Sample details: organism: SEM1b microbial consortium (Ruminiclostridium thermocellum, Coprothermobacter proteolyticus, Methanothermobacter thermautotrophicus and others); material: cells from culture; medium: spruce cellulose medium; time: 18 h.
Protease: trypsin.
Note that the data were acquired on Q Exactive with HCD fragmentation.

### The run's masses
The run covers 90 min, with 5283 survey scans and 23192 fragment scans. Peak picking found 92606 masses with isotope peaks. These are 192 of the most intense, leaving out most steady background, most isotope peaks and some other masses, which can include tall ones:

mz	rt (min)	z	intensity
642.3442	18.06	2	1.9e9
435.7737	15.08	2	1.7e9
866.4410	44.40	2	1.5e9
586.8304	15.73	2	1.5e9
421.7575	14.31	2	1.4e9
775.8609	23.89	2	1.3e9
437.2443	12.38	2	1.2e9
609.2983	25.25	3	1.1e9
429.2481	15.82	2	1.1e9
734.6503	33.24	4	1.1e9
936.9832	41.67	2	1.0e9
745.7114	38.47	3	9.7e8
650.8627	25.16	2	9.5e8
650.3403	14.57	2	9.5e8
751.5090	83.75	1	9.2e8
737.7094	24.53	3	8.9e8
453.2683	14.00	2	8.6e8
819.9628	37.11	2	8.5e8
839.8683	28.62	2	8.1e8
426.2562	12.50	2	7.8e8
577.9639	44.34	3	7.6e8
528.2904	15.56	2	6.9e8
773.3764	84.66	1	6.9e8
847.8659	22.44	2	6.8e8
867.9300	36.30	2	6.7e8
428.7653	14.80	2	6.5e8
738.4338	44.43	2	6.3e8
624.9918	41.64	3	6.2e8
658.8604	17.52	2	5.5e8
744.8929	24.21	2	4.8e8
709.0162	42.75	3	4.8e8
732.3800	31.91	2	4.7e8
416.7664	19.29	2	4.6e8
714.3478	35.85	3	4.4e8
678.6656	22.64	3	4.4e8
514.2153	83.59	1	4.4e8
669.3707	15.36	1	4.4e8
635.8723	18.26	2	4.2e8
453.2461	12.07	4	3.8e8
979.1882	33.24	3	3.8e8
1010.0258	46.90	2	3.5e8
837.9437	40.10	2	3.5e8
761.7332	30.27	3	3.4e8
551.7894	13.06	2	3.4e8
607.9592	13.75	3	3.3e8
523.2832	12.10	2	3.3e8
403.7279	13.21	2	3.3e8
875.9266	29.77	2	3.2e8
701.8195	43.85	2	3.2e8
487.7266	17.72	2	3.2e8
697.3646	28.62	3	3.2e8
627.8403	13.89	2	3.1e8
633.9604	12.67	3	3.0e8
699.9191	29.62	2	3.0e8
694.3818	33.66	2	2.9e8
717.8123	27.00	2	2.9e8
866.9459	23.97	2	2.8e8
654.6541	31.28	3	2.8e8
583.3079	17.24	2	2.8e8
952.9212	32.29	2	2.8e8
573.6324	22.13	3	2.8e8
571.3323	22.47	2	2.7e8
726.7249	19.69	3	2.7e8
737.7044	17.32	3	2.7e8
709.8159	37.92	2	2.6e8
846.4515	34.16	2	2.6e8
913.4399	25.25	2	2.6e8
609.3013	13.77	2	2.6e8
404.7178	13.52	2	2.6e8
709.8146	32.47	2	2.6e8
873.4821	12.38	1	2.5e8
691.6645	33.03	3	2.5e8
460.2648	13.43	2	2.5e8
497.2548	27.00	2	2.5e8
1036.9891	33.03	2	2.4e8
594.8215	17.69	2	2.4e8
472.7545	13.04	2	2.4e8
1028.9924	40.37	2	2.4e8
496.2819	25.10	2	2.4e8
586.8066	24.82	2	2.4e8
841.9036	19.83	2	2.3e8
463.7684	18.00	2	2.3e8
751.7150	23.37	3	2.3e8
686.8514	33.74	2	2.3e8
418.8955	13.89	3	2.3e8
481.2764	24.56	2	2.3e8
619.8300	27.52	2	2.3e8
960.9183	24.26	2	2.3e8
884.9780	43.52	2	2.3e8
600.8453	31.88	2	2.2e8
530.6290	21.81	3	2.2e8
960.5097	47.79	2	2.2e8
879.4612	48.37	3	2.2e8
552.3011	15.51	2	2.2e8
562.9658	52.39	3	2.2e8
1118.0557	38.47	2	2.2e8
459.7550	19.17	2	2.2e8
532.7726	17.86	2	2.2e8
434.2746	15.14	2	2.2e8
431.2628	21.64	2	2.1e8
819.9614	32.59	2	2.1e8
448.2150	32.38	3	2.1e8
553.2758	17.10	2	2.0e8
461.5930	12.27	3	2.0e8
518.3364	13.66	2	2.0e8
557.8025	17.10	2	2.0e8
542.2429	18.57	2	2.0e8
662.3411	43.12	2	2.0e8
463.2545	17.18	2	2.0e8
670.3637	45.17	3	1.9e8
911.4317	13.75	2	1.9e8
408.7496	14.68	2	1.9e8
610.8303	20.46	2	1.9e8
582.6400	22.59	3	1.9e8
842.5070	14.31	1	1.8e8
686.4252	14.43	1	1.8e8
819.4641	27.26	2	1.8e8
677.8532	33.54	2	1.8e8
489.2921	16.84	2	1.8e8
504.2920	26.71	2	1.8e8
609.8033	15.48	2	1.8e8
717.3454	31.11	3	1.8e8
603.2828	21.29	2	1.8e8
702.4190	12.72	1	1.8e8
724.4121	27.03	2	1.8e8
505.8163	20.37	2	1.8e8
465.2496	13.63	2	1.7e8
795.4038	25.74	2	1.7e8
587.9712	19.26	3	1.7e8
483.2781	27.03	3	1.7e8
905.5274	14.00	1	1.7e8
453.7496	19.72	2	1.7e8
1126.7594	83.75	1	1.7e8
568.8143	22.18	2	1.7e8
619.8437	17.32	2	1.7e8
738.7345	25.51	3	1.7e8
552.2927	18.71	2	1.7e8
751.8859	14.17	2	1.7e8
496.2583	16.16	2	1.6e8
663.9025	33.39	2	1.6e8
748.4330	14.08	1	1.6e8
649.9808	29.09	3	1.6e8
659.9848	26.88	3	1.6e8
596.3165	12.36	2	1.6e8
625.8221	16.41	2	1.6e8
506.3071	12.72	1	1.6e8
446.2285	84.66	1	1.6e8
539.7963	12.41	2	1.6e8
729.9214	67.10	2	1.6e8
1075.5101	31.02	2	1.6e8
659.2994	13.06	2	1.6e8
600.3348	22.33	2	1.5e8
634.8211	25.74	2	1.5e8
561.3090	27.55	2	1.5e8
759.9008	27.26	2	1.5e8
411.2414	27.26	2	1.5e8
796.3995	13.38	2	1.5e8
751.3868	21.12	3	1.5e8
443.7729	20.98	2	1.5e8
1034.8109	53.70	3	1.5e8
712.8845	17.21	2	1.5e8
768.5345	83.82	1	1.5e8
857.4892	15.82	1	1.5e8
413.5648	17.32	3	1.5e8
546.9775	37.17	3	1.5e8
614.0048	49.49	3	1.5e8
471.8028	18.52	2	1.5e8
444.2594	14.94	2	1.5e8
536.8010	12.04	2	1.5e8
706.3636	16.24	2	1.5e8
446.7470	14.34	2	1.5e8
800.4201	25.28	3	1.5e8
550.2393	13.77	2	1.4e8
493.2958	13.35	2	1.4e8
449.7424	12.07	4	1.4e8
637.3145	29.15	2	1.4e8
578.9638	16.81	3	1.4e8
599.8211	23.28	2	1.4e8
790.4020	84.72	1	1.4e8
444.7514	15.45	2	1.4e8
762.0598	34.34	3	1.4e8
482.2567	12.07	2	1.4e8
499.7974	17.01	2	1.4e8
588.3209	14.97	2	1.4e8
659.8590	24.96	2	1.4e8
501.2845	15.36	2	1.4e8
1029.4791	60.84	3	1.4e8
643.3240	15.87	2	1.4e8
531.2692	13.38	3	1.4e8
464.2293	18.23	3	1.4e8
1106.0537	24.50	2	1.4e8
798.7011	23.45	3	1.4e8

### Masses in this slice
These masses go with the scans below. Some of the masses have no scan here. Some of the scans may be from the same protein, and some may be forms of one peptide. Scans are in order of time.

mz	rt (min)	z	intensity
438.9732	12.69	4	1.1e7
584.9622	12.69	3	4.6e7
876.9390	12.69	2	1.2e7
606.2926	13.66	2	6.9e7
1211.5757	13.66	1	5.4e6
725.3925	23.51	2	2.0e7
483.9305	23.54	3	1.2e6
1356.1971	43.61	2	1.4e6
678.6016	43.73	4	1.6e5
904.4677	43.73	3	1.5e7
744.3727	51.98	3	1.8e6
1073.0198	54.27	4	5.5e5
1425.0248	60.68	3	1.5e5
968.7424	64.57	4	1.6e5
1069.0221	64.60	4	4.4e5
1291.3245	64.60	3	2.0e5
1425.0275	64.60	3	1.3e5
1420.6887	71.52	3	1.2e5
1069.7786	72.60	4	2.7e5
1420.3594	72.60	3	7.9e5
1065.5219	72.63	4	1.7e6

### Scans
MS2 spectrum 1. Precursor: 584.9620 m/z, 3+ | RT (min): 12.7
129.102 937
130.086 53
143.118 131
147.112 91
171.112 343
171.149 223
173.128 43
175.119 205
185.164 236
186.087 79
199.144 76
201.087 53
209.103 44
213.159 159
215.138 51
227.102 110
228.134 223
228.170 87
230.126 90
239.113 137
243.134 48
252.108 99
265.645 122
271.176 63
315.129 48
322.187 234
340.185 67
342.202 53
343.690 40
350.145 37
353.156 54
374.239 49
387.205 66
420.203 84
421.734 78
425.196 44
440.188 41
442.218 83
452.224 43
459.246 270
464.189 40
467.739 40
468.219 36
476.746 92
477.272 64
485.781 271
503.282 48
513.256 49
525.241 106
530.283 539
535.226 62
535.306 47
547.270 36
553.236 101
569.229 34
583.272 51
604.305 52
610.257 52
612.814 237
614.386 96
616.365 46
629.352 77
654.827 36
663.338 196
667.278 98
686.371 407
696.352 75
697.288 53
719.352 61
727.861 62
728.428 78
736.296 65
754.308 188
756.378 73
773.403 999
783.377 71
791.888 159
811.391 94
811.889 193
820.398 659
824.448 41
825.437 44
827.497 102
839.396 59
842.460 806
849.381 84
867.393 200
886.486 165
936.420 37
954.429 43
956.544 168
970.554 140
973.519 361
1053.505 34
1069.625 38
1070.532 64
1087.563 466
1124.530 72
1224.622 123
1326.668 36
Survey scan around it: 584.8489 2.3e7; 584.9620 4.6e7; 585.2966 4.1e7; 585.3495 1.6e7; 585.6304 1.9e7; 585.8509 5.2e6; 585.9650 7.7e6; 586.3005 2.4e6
Candidate: LGGAETHNSISGVAHFR
Assignment confidence: 99%
Protein: Carboxyl transferase (Cthe_0699, A3DDA5, Acetivibrio thermocellus)
Peak identities: y7 773.403; y16^2 820.398; y4 530.283; y10 1087.563; y6 686.371; y9 973.519; b2 171.112; y3 459.246; y11^2 612.814; y2 322.187; b3 228.134; y1 175.119; b9 867.393; y12^2 663.338; y16-17^2 811.889; y8 886.486; y15^2 791.888; int. TH 239.113; a2 143.118; y11 1224.622; y4^2 265.645; int. HN 252.108; y16-18^2 811.391; y3^2 230.126; b9-18 849.381; y3-17 442.218; int. GGA 186.087; y5 629.352; y7-17 756.378; b12 1124.530; y15-17^2 783.377; y7^2 387.205; y10-17 1070.532; y13^2 727.861; y13-17^2 719.352; a9 839.396; int. THN 353.156; int. AE 201.087; y11-17^2 604.305; y4-17 513.256; int. GGAE 315.129; int. AH 209.103; b9-18^2 425.196; int. HNSI 452.224; int. THNS 440.188; y6^2 343.690; y12-17^2 654.827; y16^3 547.270
Another precursor seems to contribute: VLEVNPELKK (2+), giving y1 147.112; b2 213.159; b3 342.202; y5 614.386; y6 728.428; y7 827.497; y8 956.544; y9 1069.625

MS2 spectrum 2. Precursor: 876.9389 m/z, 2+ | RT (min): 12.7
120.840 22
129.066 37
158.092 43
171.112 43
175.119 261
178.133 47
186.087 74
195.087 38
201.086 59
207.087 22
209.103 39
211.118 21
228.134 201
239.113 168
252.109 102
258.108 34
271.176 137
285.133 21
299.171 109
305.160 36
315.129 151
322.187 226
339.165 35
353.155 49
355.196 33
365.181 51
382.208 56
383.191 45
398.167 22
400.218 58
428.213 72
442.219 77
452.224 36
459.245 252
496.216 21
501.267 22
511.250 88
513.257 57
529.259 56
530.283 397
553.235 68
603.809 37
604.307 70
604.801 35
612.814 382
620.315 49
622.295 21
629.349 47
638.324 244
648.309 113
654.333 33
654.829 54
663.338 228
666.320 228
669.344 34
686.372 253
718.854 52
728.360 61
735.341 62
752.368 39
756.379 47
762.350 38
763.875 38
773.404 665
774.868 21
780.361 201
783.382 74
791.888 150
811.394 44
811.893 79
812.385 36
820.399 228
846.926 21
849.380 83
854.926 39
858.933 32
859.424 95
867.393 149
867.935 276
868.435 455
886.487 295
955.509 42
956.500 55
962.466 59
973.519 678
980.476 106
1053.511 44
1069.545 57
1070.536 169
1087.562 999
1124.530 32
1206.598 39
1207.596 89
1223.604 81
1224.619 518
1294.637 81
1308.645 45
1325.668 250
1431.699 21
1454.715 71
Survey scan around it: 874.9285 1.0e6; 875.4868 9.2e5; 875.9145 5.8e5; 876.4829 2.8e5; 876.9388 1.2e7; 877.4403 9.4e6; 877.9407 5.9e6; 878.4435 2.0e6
Same neutral mass as scan 1, at another charge and at about the same time. The peaks in common include scan 1's y8, y9, y10, y11, y11^2, y12^2, y15^2 and y16^2.
Candidate: LGGAETHNSISGVAHFR
Assignment confidence: 99%
Protein: Carboxyl transferase (Cthe_0699, A3DDA5, Acetivibrio thermocellus)
Peak identities: y10 1087.562; y9 973.519; y7 773.404; y11 1224.619; p-17^2 868.435; y4 530.283; y11^2 612.814; y8 886.487; p-18^2 867.935; y1 175.119; y6 686.372; y3 459.245; y12 1325.668; a7 638.324; y12^2 663.338; y16^2 820.399; b7 666.320; y2 322.187; b8 780.361; b3 228.134; y10-17 1070.536; int. TH 239.113; int. GGAE 315.129; y15^2 791.888; b9 867.393; a4 271.176; b7-18 648.309; b4 299.171; b10 980.476; int. HN 252.109; y11-17 1207.596; b6-18 511.250; b9-18 849.380; b14 1294.637; b13 1223.604; y16-18^2 isotope 811.893; y3-17 442.219; y15-17^2 783.382; int. GGA 186.087; b5 428.213; y13 1454.715; int. AE 201.086; b10-18 962.466; a5 400.218; y10-18 1069.545; y4-17 513.257; b6 529.259; y9-17 956.500; y12-17^2 654.829; y13-18^2 718.854; int. THN 353.155; y5 629.349; y7-17 756.379; y12-17 1308.645; y16-18^2 811.394; b2 171.112; y1-17 158.092; y9-18 955.509; int. AH 209.103; a8 752.368; b8-18 762.350; y11-18^2 603.809; int. GA 129.066; int. HNSI 452.224; y2-17 305.160; int. GAE 258.108; y6-17 669.344; y12-18^2 654.333; b12 1124.530; a6 501.267; int. HF 285.133; b15 1431.699; int. TH-28 211.118

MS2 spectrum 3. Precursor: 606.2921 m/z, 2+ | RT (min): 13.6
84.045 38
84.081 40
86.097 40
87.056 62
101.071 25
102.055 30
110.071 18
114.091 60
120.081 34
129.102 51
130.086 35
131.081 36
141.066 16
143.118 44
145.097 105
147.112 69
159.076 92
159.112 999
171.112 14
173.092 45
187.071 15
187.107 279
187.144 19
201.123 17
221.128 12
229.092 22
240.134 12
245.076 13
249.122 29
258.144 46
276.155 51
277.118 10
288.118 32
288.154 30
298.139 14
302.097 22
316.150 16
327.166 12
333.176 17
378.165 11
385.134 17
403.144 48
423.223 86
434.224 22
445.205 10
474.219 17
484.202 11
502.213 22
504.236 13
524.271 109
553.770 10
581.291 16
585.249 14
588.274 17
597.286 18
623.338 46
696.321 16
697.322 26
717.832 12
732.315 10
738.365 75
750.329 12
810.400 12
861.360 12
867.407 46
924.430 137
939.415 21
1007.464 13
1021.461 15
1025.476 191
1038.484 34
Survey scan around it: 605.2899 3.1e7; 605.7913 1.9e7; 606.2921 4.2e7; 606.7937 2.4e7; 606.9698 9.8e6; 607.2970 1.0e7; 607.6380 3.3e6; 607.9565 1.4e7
Candidate: SVTGEDVTFEK
Assignment confidence: 99%
Protein: Carboxyl transferase (Cthe_0699, A3DDA5, Acetivibrio thermocellus)
Peak identities: a2 159.112; b2 187.107; y9 1025.476; y8 924.430; y4 524.271; int. TG 159.076; y3 423.223; y6 738.365; y1 147.112; y2 276.155; y1-18 129.102; int. TGED 403.144; y7 867.407; y2-18 258.144; y5 623.338; imm. K-17 84.081; imm. E-18 84.045; int. TG-28 131.081; y1-17 130.086; imm. F 120.081; int. TGE 288.118; imm. E 102.055; b3 288.154; int. TF 249.122; int. GED 302.097; p-18^2 597.286; b5 474.219; int. VT 201.123; int. TG-18 141.066; int. DVT 316.150; int. GE 187.071; int. DVT-18 298.139; y9-18^2 504.236; y9-18 1007.464; int. ED 245.076; b4-18 327.166; int. TF-28 221.128; int. TFE 378.165; y10-18^2 553.770; int. FE 277.118

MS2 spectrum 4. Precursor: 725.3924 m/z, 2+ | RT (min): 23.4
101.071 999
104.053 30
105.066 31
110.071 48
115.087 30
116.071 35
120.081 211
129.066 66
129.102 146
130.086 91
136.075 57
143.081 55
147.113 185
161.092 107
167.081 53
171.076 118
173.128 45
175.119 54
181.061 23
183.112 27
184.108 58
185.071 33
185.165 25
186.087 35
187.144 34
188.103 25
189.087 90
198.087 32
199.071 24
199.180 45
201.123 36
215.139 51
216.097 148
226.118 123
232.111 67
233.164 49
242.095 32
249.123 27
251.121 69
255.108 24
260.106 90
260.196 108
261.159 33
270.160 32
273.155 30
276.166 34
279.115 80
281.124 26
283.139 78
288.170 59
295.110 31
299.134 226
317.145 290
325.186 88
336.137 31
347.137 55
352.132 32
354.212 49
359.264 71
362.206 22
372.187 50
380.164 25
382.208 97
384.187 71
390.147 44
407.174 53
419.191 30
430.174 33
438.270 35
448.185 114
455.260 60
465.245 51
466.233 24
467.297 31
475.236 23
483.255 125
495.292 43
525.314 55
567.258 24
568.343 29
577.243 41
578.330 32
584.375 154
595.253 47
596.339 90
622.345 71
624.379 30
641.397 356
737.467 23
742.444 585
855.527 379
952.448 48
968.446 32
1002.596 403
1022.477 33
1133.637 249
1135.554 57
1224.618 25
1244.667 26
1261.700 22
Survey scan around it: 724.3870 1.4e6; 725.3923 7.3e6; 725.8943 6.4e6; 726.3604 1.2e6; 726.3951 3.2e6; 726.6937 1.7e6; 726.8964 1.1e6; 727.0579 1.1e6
Candidate: TSQMFITGPQVIK
Assignment confidence: 99%
Protein: Carboxyl transferase (Cthe_0699, A3DDA5, Acetivibrio thermocellus)
Peak identities: imm. Q 101.071; y7 742.444; y9 1002.596; y8 855.527; y6 641.397; b3 317.145; y10 1133.637; b3-18 299.134; imm. F 120.081; y1 147.113; y5 584.375; int. SQ 216.097; y1-18 129.102; int. PQ 226.118; b2-18 171.076; b4 448.185; y2 260.196; a2 161.092; int. GPQV 382.208; y1-17 130.086; b2 189.087; int. QM 260.106; int. PQV 325.186; int. MF 279.115; int. GPQ 283.139; int. TGPQ 384.187; y3 359.264; y11-18^2 622.345; int. MF-28 251.121; int. QM-28 232.111; int. SQM 347.137; int. QMF 407.174; int. IT 215.139; int. FI-28 233.164; b5 595.253; b5-18 577.243; int. PQVI 438.270; int. IT-28 187.144; b4-18 430.174; int. FI 261.159; int. SQ-18 198.087; imm. M 104.053; y11-17 1244.667; int. SQ-28 188.103; a5 567.258; y11 1261.700; int. FIT 362.206

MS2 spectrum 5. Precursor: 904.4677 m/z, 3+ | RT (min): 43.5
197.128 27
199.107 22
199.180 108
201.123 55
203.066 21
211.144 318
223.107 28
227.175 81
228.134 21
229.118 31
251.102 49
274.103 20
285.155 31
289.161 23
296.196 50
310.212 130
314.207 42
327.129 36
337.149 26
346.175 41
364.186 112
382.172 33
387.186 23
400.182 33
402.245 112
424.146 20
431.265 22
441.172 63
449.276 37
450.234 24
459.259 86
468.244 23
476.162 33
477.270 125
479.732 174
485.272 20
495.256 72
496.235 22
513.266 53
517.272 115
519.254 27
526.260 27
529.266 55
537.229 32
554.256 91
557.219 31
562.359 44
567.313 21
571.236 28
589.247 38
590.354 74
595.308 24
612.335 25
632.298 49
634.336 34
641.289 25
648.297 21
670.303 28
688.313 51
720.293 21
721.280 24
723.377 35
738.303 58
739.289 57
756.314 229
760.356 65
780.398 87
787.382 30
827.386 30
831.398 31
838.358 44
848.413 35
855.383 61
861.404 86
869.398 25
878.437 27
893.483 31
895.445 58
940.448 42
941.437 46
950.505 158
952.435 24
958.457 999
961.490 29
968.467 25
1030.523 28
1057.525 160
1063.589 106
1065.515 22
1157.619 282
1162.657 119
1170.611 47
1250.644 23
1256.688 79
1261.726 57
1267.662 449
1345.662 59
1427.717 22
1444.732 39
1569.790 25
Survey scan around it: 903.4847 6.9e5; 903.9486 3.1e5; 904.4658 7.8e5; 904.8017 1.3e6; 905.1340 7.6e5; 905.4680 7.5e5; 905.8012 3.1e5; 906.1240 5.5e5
Candidate: LISYLPDNNLSDVPIVPTQDDINR
Assignment confidence: 99%
Protein: Carboxyl transferase (Cthe_0699, A3DDA5, Acetivibrio thermocellus)
Peak identities: y8 958.457; y11 1267.662; int. LP 211.144; y8^2 479.732; y9 1057.525; int. VPI 310.212; b4 477.270; y4 517.272; y3 402.245; int. ISY 364.186; a2 199.180; int. PDNNL 554.256; b4-18 459.259; y7 861.404; b2 227.175; b5 590.354; y6 760.356; int. PDNN 441.172; b12 1345.662; y9^2 529.266; int. IS 201.123; b3-18 296.196; int. SY 251.102; y5 632.298; y10 1170.611; y8-17 941.437; a5 562.359; y8-18 940.448; b3 314.207; int. ISY-18 346.175; b13 1444.732; a4 449.276; int. PDN 327.129; y11^2 634.336; int. DI 229.118; int. PTQDD 557.219; b9 1030.523; int. SY-28 223.107; int. PTQDDI 670.303; int. VP 197.128; int. PDNNLS 641.289; y2 289.161; y11-17 1250.644; int. PT 199.107; int. SD 203.066; int. NL 228.134

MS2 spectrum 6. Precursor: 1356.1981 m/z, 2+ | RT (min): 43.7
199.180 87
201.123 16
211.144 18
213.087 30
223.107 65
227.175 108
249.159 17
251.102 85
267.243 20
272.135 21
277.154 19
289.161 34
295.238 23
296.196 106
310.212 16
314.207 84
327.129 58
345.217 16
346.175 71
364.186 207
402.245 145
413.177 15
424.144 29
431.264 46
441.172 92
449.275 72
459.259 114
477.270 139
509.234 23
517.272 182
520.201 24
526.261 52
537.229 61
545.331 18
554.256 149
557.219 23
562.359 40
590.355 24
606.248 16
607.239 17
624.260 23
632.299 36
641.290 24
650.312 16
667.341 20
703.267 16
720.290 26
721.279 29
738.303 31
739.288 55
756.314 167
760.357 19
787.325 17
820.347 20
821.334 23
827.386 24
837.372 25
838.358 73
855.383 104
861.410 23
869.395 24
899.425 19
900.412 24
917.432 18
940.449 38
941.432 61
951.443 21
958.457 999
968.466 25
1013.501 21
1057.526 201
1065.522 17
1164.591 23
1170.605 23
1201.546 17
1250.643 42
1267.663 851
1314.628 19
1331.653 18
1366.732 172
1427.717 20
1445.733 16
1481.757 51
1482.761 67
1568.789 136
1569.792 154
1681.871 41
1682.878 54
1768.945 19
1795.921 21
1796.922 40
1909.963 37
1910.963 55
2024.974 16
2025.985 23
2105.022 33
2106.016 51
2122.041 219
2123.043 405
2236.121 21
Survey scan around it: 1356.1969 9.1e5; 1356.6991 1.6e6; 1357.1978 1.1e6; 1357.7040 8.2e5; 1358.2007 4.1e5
The same neutral mass as scan 5, in a different charge state and at about the same time. Recurring here: that scan's y4, y5, y6, y7, y8, y9, y10 and y11.
Candidate: LISYLPDNNLSDVPIVPTQDDINR
Assignment confidence: 99%
Protein: Carboxyl transferase (Cthe_0699, A3DDA5, Acetivibrio thermocellus)
Peak identities: y8 958.457; y11 1267.663; y19 isotope 2123.043; y19 2122.041; int. ISY 364.186; y9 1057.526; y4 517.272; y12 1366.732; y14 isotope 1569.792; int. PDNNL 554.256; y3 402.245; b4 477.270; y14 1568.789; b4-18 459.259; b2 227.175; b3-18 296.196; int. PDNN 441.172; a2 199.180; int. SY 251.102; b3 314.207; a4 449.275; int. ISY-18 346.175; y13 isotope 1482.761; int. SY-28 223.107; y8-17 941.432; int. PDN 327.129; y17 isotope 1910.963; y15 isotope 1682.878; y19-17 isotope 2106.016; y13 1481.757; y11-17 1250.643; y15 1681.871; y16 isotope 1796.922; a5 562.359; y8-18 940.449; y17 1909.963; y5 632.299; y2 289.161; y19-17 2105.022; int. PD 213.087; b5 590.355; int. PDNNLS 641.290; y10 1170.605; int. PTQDD 557.219; y7 861.410; y18 isotope 2025.985; y16 1795.921; b9-17 1013.501; y2-17 272.135; int. YL 277.154; y6 760.357; int. LP 211.144; int. YL-28 249.159; int. IS 201.123; int. VPI 310.212; y18 2024.974

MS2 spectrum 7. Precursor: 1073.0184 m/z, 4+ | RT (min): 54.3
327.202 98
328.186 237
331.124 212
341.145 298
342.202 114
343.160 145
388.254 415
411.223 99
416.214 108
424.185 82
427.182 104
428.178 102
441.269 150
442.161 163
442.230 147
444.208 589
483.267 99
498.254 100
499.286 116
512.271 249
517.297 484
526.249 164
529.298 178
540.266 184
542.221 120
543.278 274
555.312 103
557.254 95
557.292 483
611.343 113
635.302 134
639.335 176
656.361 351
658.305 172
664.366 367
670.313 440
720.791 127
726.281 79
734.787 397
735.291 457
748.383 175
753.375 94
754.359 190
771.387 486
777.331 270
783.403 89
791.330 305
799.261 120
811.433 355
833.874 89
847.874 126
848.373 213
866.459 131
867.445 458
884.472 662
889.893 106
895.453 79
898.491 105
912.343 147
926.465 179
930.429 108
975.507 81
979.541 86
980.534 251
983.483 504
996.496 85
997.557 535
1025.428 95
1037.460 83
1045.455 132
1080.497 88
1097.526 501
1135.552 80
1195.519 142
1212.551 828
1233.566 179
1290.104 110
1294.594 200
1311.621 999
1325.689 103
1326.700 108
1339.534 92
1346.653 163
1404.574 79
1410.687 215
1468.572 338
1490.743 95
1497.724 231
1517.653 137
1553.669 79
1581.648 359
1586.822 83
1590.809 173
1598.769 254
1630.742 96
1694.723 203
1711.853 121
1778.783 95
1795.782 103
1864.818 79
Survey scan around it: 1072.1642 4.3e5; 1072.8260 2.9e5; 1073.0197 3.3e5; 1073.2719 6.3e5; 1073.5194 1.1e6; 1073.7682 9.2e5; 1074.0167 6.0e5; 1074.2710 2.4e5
Candidate: ITDNLVDIIPQDSNKPYDM(ox)M(ox)EIITSVVDNGDFFEIQK
Assignment confidence: 99%
Protein: Carboxyl transferase (Cthe_0699, A3DDA5, Acetivibrio thermocellus)
Peak identities: y11 1311.621; y10 1212.551; b8 884.472; b4 444.208; b9 997.557; y8 983.483; y9 1097.526; b7 771.387; y4 517.297; b5 557.292; b8-17 867.445; int. PQDSNK 670.313; y3 388.254; y5 664.366; y6 811.433; b6 656.361; int. PQD 341.145; y14 1598.769; b9-17 980.534; int. LVD 328.186; y13 1497.724; y12 1410.687; int. TDN 331.124; y11-17 1294.594; b7-17 754.359; b5-17 540.266; y7 926.465; a5 529.298; b6-17 639.335; int. LVDI 441.269; int. DNLV 442.230; int. DNL 343.160; y10-17 1195.519; b8-18 866.459; y15 1711.853; int. PQDSN 542.221; int. PYDM(ox)M(ox)E 799.261; y4-18 499.286; int. DII 342.202; a4 416.214; b4-17 427.182; int. PQDS 428.178; int. NLV 327.202; b7-18 753.375; y9-17 1080.497; b9-18 979.541; int. FFE 424.185

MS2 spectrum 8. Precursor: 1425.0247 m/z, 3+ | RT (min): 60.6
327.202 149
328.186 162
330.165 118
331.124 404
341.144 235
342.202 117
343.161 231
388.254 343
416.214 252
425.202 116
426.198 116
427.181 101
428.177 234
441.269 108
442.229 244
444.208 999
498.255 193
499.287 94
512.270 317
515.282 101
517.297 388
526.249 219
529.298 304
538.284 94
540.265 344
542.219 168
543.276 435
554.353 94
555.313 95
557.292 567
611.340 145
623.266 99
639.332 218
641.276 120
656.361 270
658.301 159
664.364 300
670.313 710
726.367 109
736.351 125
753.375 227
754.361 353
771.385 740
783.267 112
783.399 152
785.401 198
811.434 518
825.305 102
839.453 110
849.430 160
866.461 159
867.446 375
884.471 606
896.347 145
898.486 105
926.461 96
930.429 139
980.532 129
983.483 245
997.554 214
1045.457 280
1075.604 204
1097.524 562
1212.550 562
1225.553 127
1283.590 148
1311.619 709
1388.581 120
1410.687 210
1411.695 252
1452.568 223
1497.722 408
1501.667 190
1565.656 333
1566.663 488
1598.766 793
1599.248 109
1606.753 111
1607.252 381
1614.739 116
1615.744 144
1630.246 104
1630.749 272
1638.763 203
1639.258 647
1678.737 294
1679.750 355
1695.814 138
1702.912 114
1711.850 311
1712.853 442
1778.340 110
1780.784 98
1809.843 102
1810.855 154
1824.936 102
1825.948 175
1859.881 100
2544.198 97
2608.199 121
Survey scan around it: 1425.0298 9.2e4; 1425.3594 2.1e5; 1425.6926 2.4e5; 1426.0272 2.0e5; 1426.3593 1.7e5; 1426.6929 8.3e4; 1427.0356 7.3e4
Candidate: ITDNLVDIIPQDSNKPYDM(ox)MEIITSVVDNGDFFEIQK
Assignment confidence: 50%
Alternatives: ITDNLVDIIPQDSNKPYDMM(ox)EIITSVVDNGDFFEIQK (50%)
Localization is not certain.
Protein: Carboxyl transferase (Cthe_0699, A3DDA5, Acetivibrio thermocellus)
Peak identities, assuming the first: b4 444.208; y14 1598.766; b7 771.385; int. PQDSNK 670.313; y11 1311.619; y28^2 isotope 1639.258; b8 884.471; b5 557.292; y9 1097.524; y10 1212.550; y6 811.434; y15 isotope 1712.853; y13 1497.722; int. TDN 331.124; y4 517.297; y28-64^2 isotope 1607.252; b8-17 867.446; b7-17 754.361; b5-17 540.265; y3 388.254; y15 1711.850; a5 529.298; y5 664.364; y28-17^2 isotope 1630.749; b6 656.361; y12 isotope 1411.695; a4 416.214; y8 983.483; int. DNLV 442.229; int. PQD 341.144; int. PQDS 428.177; int. DNL 343.161; b7-18 753.375; b6-17 639.332; b9 997.554; y12 1410.687; y28^2 1638.763; y16 isotope 1825.948; int. PQDSN 542.219; int. LVD 328.186; b8-18 866.461; int. NLV 327.202; b9-17 980.532; b3 330.165; int. DII 342.202; b4-18 426.198; int. PYDM(ox)ME 783.267; y28-64^2 1606.753; int. LVDI 441.269; y28-17^2 1630.246; y16 1824.936; b4-17 427.181; b22-18 2544.198; y7 926.461; y4-18 499.287

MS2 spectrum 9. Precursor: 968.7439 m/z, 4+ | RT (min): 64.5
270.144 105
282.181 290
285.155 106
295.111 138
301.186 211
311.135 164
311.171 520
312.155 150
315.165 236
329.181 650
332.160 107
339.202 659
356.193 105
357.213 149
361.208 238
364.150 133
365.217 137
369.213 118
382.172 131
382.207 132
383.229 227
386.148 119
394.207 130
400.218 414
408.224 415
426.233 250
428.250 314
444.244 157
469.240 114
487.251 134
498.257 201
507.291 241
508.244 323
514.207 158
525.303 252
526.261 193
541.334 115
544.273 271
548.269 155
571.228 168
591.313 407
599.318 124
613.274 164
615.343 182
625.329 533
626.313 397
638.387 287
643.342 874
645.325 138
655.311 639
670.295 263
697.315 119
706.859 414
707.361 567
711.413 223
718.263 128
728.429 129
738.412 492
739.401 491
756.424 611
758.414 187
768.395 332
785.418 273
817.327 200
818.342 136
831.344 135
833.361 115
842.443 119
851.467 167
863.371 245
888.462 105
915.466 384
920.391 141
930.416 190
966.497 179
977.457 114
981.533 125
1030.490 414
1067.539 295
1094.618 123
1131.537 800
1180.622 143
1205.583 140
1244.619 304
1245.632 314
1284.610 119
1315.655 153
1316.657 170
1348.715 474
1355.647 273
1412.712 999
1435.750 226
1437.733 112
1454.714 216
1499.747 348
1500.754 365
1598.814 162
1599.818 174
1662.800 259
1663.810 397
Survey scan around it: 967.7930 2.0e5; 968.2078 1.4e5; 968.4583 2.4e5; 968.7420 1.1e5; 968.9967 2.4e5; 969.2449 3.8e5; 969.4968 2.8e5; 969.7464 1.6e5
Candidate: NTLASGVIPQISVIM(ox)GPC(cam)AGGAVYSPAITDFIFM(ox)VDK
Assignment confidence: 90%
Protein: Carboxyl transferase (Cthe_0699, A3DDA5, Acetivibrio thermocellus)
Peak identities: y12 1412.712; b7 643.342; y9 1131.537; int. IPQ 339.202; b3 329.181; y5 655.311; b8 756.424; y12^2 isotope 707.361; b7-18 625.329; b3-18 311.171; b8-18 738.412; b8-17 739.401; y12-64 1348.715; y12^2 706.859; y8 1030.490; b4 400.218; y5-64 591.313; b7-17 626.313; y14 isotope 1663.810; y7 915.466; y13 isotope 1500.754; y13 1499.747; y6 768.395; y4 508.244; y10 isotope 1245.632; int. QISV 428.250; y10 1244.619; y9-64 1067.539; int. PAI 282.181; int. PQISVI 638.387; b6 544.273; y14 1662.800; int. PQISV 525.303; int. PQIS 426.233; y3 361.208; int. ASGV 315.165; int. PAIT 383.229; y13-64 1435.750; a3 301.186; int. PAITD 498.257; b6-18 526.261; a7 615.343; y8-64 966.497; y14-64 isotope 1599.818; y11 isotope 1316.657; y7-64 851.467; y14-64 1598.814; int. PC(cam)AGGA 514.207; y4-64 444.244; y11 1315.655; b3-17 312.155; int. SGVI 357.213; y10-64 1180.622; int. FM(ox) 295.111; int. PAITDF 645.325; b5 487.251; int. TDF 364.150; b4-18 382.207; a8 728.429; b10 981.533; b11 1094.618; int. GPC(cam)A 386.148; int. SPAI 369.213; b5-18 469.240; int. GGAV 285.155

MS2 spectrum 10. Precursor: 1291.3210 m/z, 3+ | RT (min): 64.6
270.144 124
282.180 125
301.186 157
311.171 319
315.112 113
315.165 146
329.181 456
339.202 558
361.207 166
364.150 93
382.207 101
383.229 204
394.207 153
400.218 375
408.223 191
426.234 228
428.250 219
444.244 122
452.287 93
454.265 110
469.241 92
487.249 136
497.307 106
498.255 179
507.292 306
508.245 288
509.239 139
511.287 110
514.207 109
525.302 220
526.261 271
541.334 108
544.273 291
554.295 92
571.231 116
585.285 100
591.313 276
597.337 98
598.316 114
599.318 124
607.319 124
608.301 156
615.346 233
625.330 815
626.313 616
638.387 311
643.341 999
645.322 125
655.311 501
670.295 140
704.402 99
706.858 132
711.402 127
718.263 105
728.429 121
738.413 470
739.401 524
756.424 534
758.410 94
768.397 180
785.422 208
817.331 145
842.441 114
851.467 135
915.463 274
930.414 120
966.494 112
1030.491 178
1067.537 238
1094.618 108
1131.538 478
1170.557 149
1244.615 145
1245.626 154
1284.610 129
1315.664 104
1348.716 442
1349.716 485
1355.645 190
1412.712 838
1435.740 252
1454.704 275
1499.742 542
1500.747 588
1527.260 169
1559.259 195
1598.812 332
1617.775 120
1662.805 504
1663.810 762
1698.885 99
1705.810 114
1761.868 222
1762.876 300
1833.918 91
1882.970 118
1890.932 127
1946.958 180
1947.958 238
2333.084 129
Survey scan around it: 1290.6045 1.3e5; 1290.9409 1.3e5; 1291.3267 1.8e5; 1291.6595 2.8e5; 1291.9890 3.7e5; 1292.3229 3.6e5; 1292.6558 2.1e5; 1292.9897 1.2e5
The same neutral mass as scan 9, in a different charge state and at about the same time. Recurring here: that scan's y8, y9, y10, y11, y12, y12^2, y13 and y14.
Candidate: NTLASGVIPQISVIM(ox)GPC(cam)AGGAVYSPAITDFIFM(ox)VDK
Assignment confidence: 99%
Protein: Carboxyl transferase (Cthe_0699, A3DDA5, Acetivibrio thermocellus)
Peak identities: b7 643.341; y12 1412.712; b7-18 625.330; y14 isotope 1663.810; b7-17 626.313; y13 isotope 1500.747; int. IPQ 339.202; y13 1499.742; b8 756.424; b8-17 739.401; y14 1662.805; y5 655.311; y12-64 isotope 1349.716; y9 1131.538; b8-18 738.413; b3 329.181; y12-64 1348.716; b4 400.218; y14-64 1598.812; b3-18 311.171; int. PQISVI 638.387; y15 isotope 1762.876; b6 544.273; y4 508.245; y5-64 591.313; y7 915.463; b6-18 526.261; y13-64 1435.740; y18 isotope 1947.958; y9-64 1067.537; a7 615.346; int. PQIS 426.234; y15 1761.868; int. PQISV 525.302; int. QISV 428.250; int. PAIT 383.229; y18 1946.958; y6 768.397; int. PAITD 498.255; y8 1030.491; y3 361.207; a3 301.186; y10 isotope 1245.626; int. ASGV 315.165; y10 1244.615; b5 487.249; y7-64 851.467; y12^2 706.858; int. PAI 282.180; int. PAITDF 645.322; y4-64 444.244; a8 728.429; int. GPC(cam) 315.112; y8-64 966.494; int. PC(cam)AGGA 514.207; b11 1094.618; y11 1315.664; b4-18 382.207; y6-64 704.402; int. TDF 364.150; int. IPQI 452.287; b5-18 469.241

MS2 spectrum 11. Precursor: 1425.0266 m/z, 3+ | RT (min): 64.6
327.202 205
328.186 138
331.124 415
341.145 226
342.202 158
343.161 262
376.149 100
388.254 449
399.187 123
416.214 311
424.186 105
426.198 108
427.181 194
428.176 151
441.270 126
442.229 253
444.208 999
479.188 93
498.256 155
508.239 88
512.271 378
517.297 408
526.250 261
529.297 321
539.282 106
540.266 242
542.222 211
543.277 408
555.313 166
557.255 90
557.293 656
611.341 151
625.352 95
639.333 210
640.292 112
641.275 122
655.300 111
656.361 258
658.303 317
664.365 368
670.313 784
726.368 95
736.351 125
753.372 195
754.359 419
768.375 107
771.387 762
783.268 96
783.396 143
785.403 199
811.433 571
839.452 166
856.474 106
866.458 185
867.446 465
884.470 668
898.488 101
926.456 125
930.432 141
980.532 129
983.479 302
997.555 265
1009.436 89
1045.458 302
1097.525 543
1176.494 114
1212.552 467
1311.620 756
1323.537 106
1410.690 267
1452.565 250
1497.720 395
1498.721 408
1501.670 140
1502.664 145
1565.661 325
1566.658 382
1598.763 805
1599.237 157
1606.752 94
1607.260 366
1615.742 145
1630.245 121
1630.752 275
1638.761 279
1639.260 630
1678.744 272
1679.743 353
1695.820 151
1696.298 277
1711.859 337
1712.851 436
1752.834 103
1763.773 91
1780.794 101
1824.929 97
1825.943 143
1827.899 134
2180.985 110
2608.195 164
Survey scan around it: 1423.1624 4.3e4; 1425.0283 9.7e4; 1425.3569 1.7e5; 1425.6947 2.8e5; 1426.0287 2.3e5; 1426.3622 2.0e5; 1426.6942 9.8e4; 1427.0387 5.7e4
Candidate: ITDNLVDIIPQDSNKPYDM(ox)MEIITSVVDNGDFFEIQK
Assignment confidence: 50%
Alternatives: ITDNLVDIIPQDSNKPYDMM(ox)EIITSVVDNGDFFEIQK (50%)
Localization is not certain.
Protein: Carboxyl transferase (Cthe_0699, A3DDA5, Acetivibrio thermocellus)
Peak identities, assuming the first: b4 444.208; y14 1598.763; int. PQDSNK 670.313; b7 771.387; y11 1311.620; b8 884.470; b5 557.293; y28^2 isotope 1639.260; y6 811.433; y9 1097.525; y10 1212.552; b8-17 867.446; y3 388.254; y15 isotope 1712.851; b7-17 754.359; int. TDN 331.124; y13 isotope 1498.721; y4 517.297; y13 1497.720; y5 664.365; y15 1711.859; a5 529.297; a4 416.214; y8 983.479; y28^2 1638.761; y28-17^2 isotope 1630.752; y12 1410.690; b9 997.555; int. DNL 343.161; b6 656.361; int. DNLV 442.229; b5-17 540.266; int. PQD 341.145; int. PQDSN 542.222; b6-17 639.333; int. NLV 327.202; b7-18 753.372; b4-17 427.181; b8-18 866.458; int. DII 342.202; int. PQDS 428.176; y16 isotope 1825.943; int. LVD 328.186; b9-17 980.532; int. LVDI 441.270; y7 926.456; y28-17^2 1630.245; b4-18 426.198; b5-18 539.282; a8 856.474; int. FFE 424.186; int. PYD 376.149; y16 1824.929; int. PYDM(ox)ME 783.268; y28-64^2 1606.752

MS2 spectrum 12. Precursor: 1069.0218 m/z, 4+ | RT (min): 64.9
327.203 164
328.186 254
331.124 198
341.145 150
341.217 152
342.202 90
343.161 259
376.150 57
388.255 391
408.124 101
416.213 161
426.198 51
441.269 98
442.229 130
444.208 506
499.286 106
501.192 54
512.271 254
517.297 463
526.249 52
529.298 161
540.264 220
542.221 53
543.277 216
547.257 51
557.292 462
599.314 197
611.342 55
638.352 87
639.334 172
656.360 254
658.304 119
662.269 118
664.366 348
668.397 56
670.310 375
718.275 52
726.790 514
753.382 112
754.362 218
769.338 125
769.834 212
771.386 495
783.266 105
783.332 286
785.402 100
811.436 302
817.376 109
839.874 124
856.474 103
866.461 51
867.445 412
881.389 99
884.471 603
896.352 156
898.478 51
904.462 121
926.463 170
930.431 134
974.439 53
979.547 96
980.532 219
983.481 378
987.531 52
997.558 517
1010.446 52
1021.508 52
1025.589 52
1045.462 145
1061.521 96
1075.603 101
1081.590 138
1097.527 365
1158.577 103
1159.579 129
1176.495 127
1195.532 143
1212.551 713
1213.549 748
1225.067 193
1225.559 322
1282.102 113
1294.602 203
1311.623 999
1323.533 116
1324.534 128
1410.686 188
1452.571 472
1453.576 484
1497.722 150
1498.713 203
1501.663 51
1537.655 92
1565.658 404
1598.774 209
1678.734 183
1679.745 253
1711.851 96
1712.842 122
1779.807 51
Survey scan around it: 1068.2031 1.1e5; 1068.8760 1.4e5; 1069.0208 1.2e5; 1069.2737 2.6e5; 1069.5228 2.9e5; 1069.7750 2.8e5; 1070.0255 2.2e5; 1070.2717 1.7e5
Relative to scan 7, this peptide measures about 15.99 Da lighter. Shared peaks include scan 7's y8, y9, y10, y11, y12, y13, y14 and y15.
Candidate: ITDNLVDIIPQDSNKPYDMM(ox)EIITSVVDNGDFFEIQK
Assignment confidence: 50%
Alternatives: ITDNLVDIIPQDSNKPYDM(ox)MEIITSVVDNGDFFEIQK (50%)
Localization is not certain.
Protein: Carboxyl transferase (Cthe_0699, A3DDA5, Acetivibrio thermocellus)
Peak identities, assuming the first: y11 1311.623; y10 isotope 1213.549; y10 1212.551; b8 884.471; b9 997.558; b4 444.208; b7 771.386; y4 517.297; b5 557.292; b8-17 867.445; y3 388.255; y8 983.481; y9 1097.527; y5 664.366; b21^2 isotope 1225.559; y6 811.436; int. DNL 343.161; int. LVD 328.186; b6 656.360; b5-17 540.264; b9-17 980.532; b7-17 754.362; y14 1598.774; y11-17 1294.602; int. TDN 331.124; b21^2 1225.067; y12 1410.686; b6-17 639.334; y7 926.463; int. NLV 327.203; a4 416.213; a5 529.298; y13 1497.722; int. PQD 341.145; y10-17 1195.532; int. DNLV 442.229; y15 isotope 1712.842; y16-17^2 904.462; b7-18 753.382; y4-18 499.286; int. PYDMM(ox)E 783.266; a8 856.474; int. MM(ox)E 408.124; int. LVDI 441.269; y15 1711.851; b9-18 979.547; int. DII 342.202; b6-18 638.352; int. PYD 376.150; int. PQDSN 542.221; b18^2 1021.508; b8-18 866.461; b4-18 426.198

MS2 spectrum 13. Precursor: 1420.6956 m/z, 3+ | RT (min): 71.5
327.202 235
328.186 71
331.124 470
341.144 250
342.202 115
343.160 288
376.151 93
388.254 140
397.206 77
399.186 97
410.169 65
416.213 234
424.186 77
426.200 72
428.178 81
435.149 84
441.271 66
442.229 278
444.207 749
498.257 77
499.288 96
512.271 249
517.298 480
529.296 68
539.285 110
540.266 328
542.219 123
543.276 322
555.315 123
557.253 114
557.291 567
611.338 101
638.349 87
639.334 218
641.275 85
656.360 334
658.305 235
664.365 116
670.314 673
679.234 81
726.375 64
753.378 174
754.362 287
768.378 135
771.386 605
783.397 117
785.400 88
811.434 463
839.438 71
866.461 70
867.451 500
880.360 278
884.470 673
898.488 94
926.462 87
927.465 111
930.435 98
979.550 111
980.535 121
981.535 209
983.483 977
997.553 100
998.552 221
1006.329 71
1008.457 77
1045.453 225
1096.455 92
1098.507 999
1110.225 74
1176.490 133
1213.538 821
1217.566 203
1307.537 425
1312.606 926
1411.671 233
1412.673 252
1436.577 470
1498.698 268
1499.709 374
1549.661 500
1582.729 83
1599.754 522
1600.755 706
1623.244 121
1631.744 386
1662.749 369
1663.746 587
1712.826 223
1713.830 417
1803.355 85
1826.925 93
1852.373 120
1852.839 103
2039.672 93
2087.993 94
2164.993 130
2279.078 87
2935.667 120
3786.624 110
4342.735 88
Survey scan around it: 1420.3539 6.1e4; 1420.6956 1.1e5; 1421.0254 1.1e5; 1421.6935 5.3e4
Candidate: ITDNLVDIIPQDSNKPYDMMEIITSVVDN(deam)GDFFEIQK selected as M+2
Assignment confidence: 90%
Protein: Carboxyl transferase (Cthe_0699, A3DDA5, Acetivibrio thermocellus)
Peak identities: y9 1098.507; y8 983.483; y11 1312.606; y10 1213.538; b4 444.207; y14 isotope 1600.755; int. PQDSNK 670.314; b8 884.470; b7 771.386; b5 557.291; y14 1599.754; b8-17 867.451; y4 517.298; int. TDN 331.124; y6 811.434; y15 isotope 1713.830; y13 isotope 1499.709; b6 656.360; b5-17 540.266; int. DNL 343.160; b7-17 754.362; int. DNLV 442.229; y13 1498.698; y12 isotope 1412.673; int. PQD 341.144; int. NLV 327.202; a4 416.213; y12 1411.671; y15 1712.826; b9 isotope 998.552; b6-17 639.334; b9-17 isotope 981.535; b7-18 753.378; y3 388.254; int. PQDSN 542.219; b9-17 980.535; y5 664.365; int. DII 342.202; y7 isotope 927.465; b9-18 979.550; b5-18 539.285; b9 997.553; y4-18 499.288; int. PYD 376.151; y7 926.462; b6-18 638.349; int. N(deam)GDF 435.149; y27^2 1582.729; int. PQDS 428.178; int. FFE 424.186; b4-18 426.200; int. LVD 328.186; b8-18 866.461; a5 529.296; int. LVDI 441.271; int. DFF 410.169

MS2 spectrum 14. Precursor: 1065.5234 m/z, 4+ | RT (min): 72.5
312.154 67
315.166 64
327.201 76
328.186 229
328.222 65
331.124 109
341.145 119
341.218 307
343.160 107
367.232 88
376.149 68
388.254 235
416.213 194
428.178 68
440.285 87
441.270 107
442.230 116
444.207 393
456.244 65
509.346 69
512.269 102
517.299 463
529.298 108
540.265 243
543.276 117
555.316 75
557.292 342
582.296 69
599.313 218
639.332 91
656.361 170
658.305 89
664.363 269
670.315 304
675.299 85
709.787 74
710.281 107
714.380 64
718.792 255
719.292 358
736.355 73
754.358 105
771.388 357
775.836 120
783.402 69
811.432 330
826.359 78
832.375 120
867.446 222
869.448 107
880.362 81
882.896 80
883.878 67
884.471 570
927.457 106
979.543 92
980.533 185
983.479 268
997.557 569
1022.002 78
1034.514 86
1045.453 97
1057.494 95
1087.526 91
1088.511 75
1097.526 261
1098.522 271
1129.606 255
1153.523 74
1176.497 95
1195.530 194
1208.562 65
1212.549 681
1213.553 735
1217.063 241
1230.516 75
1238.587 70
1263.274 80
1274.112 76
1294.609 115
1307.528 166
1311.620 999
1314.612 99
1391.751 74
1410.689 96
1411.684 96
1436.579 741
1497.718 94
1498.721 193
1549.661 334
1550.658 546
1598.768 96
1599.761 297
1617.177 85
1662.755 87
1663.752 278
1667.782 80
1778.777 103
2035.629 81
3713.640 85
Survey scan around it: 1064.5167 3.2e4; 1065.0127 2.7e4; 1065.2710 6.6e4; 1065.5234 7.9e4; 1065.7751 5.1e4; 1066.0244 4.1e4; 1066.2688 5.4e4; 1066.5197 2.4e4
Candidate: ITDNLVDIIPQDSNKPYDMMEIITSVVDNGDFFEIQK selected as M+2
Assignment confidence: 65%
Alternatives: ITDNLVDIIPQDSN(deam)KPYDMMEIITSVVDNGDFFEIQK selected as M+1 (25%); ITDNLVDIIPQ(deam)DSNKPYDMMEIITSVVDNGDFFEIQK selected as M+1 (5%)
Either deamidation, or the instrument picked a heavier isotope.
Protein: Carboxyl transferase (Cthe_0699, A3DDA5, Acetivibrio thermocellus)
Peak identities, assuming the first: y11 1311.620; y10 isotope 1213.553; y10 1212.549; b8 884.471; b9 997.557; y4 517.299; b4 444.207; b7 771.388; b5 557.292; y6 811.432; int. PQDSNK 670.315; y14 isotope 1599.761; y9 isotope 1098.522; y5 664.363; y8 983.479; y9 1097.526; b5-17 540.265; b21^2 1217.063; y3 388.254; int. LVD 328.186; b8-17 867.446; y10-17 1195.530; a4 416.213; y13 isotope 1498.721; b9-17 980.533; b6 656.361; int. PQD 341.145; int. DNLV 442.230; y11-17 1294.609; int. TDN 331.124; a5 529.298; int. DNL 343.160; int. LVDI 441.270; b7-17 754.358; y12 isotope 1411.684; y14 1598.768; y12 1410.689; y13 1497.718; b9-18 979.543; b6-17 639.332; int. NLV 327.201; y21-18^2 1238.587; int. PQDS 428.178; int. PYD 376.149; b3-18 312.154; b21-17^2 1208.562; int. IIT 328.222

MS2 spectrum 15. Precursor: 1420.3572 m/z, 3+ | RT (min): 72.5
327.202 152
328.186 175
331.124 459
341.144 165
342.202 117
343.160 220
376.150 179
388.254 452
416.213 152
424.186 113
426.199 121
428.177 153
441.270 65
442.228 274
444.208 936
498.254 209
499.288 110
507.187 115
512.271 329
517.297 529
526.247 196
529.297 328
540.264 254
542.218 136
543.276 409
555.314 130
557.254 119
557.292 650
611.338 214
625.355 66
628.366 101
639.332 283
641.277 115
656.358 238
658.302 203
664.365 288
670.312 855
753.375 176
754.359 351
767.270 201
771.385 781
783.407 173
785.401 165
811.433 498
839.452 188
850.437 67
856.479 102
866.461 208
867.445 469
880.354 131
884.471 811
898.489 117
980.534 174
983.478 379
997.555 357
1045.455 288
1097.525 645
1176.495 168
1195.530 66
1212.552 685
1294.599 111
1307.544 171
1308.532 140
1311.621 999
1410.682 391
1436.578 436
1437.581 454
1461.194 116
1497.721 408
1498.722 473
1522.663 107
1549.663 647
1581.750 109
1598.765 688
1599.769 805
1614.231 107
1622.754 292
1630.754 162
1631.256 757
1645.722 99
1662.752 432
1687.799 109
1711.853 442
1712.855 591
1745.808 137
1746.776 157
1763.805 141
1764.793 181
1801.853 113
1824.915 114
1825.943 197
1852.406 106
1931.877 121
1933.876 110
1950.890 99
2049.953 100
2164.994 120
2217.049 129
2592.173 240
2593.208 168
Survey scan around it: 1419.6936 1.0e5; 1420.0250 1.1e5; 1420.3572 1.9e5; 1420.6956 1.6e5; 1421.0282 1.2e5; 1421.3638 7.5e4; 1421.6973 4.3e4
Candidate: ITDNLVDIIPQDSN(deam)KPYDMMEIITSVVDNGDFFEIQK selected as M+1
Assignment confidence: 80%
Alternatives: ITDNLVDIIPQ(deam)DSNKPYDMMEIITSVVDNGDFFEIQK selected as M+1 (5%)
Protein: Carboxyl transferase (Cthe_0699, A3DDA5, Acetivibrio thermocellus)
Peak identities, assuming the first: y11 1311.621; b4 444.208; b8 884.471; y14 isotope 1599.769; b7 771.385; y28^2 1631.256; y14 1598.765; y10 1212.552; b5 557.292; y9 1097.525; y15 isotope 1712.855; y4 517.297; y6 811.433; y13 isotope 1498.722; b8-17 867.445; int. TDN 331.124; y3 388.254; y15 1711.853; y13 1497.721; y12 1410.682; y8 983.478; b9 997.555; b7-17 754.359; a5 529.297; y5 664.365; b6-17 639.332; int. DNLV 442.228; b5-17 540.264; b6 656.358; int. DNL 343.160; b8-18 866.461; int. PYDMME 767.270; int. PYD 376.150; b7-18 753.375; int. LVD 328.186; b9-17 980.534; int. PQD 341.144; int. PQDS 428.177; int. NLV 327.202; a4 416.213; b4-18 426.199; int. DII 342.202; int. PYDM 507.187; int. FFE 424.186; y31^2 1801.853; y11-17 1294.599; y4-18 499.288; y14-17 1581.750; y29^2 1687.799; a8 856.479; a6 628.366; y10-17 1195.530; int. LVDI 441.270

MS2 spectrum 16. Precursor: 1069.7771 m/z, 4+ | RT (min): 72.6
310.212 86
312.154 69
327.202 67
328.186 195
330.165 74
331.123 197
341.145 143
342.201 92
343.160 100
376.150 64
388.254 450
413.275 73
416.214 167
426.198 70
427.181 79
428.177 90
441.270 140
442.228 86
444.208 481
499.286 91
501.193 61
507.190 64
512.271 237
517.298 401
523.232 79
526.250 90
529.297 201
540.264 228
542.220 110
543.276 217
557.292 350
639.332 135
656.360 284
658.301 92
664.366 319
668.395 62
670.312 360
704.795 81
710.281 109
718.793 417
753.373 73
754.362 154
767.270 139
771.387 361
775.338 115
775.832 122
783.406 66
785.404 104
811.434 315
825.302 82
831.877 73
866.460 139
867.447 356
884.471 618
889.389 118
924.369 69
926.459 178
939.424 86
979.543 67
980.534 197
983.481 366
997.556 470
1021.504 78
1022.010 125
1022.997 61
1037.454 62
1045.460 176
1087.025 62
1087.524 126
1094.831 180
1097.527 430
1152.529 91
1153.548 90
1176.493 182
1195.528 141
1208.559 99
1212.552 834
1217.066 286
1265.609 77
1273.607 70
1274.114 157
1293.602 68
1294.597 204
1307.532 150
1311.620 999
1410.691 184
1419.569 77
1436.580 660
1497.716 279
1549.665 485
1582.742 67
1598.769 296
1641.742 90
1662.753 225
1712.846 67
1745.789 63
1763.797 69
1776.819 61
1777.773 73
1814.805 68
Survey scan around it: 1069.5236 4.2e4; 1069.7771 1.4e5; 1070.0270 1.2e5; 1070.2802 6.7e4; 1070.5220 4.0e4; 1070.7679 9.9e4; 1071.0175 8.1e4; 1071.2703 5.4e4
Candidate: ITDNLVDIIPQDSNKPYDMM(ox)EIITSVVDNGDFFEIQK selected as M+3
Assignment confidence: 65%
Alternatives: ITDNLVDIIPQDSNKPYDM(ox)MEIITSVVDNGDFFEIQK selected as M+3 (25%)
Localization is not certain.
Protein: Carboxyl transferase (Cthe_0699, A3DDA5, Acetivibrio thermocellus)
Peak identities, assuming the first: y11 1311.620; y10 1212.552; b8 884.471; b4 444.208; b9 997.556; y3 388.254; y9 1097.527; y4 517.298; y8 983.481; b7 771.387; int. PQDSNK 670.312; b8-17 867.447; b5 557.292; y5 664.366; y6 811.434; y14 1598.769; b6 656.360; y13 1497.716; b5-17 540.264; y11-17 1294.597; a5 529.297; int. TDN 331.123; b9-17 980.534; int. LVD 328.186; y12 1410.691; y7 926.459; a4 416.214; b7-17 754.362; int. PQD 341.145; y10-17 1195.528; int. LVDI 441.270; b8-18 866.460; b6-17 639.332; b19^2 isotope 1087.524; b18^2 isotope 1022.010; int. PQDSN 542.220; int. DNL 343.160; int. DII 342.201; y4-18 499.286; int. PQDS 428.177; int. DNLV 442.228; b4-17 427.181; b18^2 1021.504; b3 330.165; b7-18 753.373; b4-18 426.198; b3-18 312.154; y11-18 1293.602; int. NLV 327.202; b9-18 979.543; int. PYDM 507.190; int. PYD 376.150; b19^2 1087.025

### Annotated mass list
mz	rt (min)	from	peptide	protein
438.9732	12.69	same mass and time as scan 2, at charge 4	LGGAETHNSISGVAHFR	Carboxyl transferase (A3DDA5)
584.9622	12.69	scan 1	LGGAETHNSISGVAHFR	Carboxyl transferase (A3DDA5)
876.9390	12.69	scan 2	LGGAETHNSISGVAHFR	Carboxyl transferase (A3DDA5)
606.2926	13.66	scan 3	SVTGEDVTFEK	Carboxyl transferase (A3DDA5)
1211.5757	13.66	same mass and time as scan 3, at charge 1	SVTGEDVTFEK	Carboxyl transferase (A3DDA5)
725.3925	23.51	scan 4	TSQMFITGPQVIK	Carboxyl transferase (A3DDA5)
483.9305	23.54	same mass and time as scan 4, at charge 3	TSQMFITGPQVIK	Carboxyl transferase (A3DDA5)
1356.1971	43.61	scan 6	LISYLPDNNLSDVPIVPTQDDINR	Carboxyl transferase (A3DDA5)
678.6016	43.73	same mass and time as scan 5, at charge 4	LISYLPDNNLSDVPIVPTQDDINR	Carboxyl transferase (A3DDA5)
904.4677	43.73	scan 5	LISYLPDNNLSDVPIVPTQDDINR	Carboxyl transferase (A3DDA5)
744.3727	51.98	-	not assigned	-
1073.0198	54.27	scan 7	ITDNLVDIIPQDSNKPYDM(ox)M(ox)EIITSVVDNGDFFEIQK	Carboxyl transferase (A3DDA5)
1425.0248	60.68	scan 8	ITDNLVDIIPQDSNKPYDM(ox)MEIITSVVDNGDFFEIQK (site uncertain)	Carboxyl transferase (A3DDA5)
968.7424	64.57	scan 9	NTLASGVIPQISVIM(ox)GPC(cam)AGGAVYSPAITDFIFM(ox)VDK	Carboxyl transferase (A3DDA5)
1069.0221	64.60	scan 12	ITDNLVDIIPQDSNKPYDMM(ox)EIITSVVDNGDFFEIQK (site uncertain)	Carboxyl transferase (A3DDA5)
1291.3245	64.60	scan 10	NTLASGVIPQISVIM(ox)GPC(cam)AGGAVYSPAITDFIFM(ox)VDK	Carboxyl transferase (A3DDA5)
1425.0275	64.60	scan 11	ITDNLVDIIPQDSNKPYDM(ox)MEIITSVVDNGDFFEIQK (site uncertain)	Carboxyl transferase (A3DDA5)
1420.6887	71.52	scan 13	ITDNLVDIIPQDSNKPYDMMEIITSVVDN(deam)GDFFEIQK selected as M+2	Carboxyl transferase (A3DDA5)
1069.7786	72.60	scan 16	ITDNLVDIIPQDSNKPYDMM(ox)EIITSVVDNGDFFEIQK selected as M+3 (site uncertain)	Carboxyl transferase (A3DDA5)
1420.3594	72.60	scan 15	ITDNLVDIIPQDSN(deam)KPYDMMEIITSVVDNGDFFEIQK selected as M+1 (uncertain)	Carboxyl transferase (A3DDA5)
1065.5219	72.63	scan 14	ITDNLVDIIPQDSNKPYDMMEIITSVVDNGDFFEIQK selected as M+2 (uncertain)	Carboxyl transferase (A3DDA5)

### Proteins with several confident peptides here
- Scans 1, 2, 3, 4, 5, 6, 7, 8, 9, 10, 11, 12, 13, 14, 15 and 16: 6 peptides of Carboxyl transferase (Cthe_0699, A3DDA5, Acetivibrio thermocellus). These scans cover residues 152-229 and 243-303 of its 516 residues.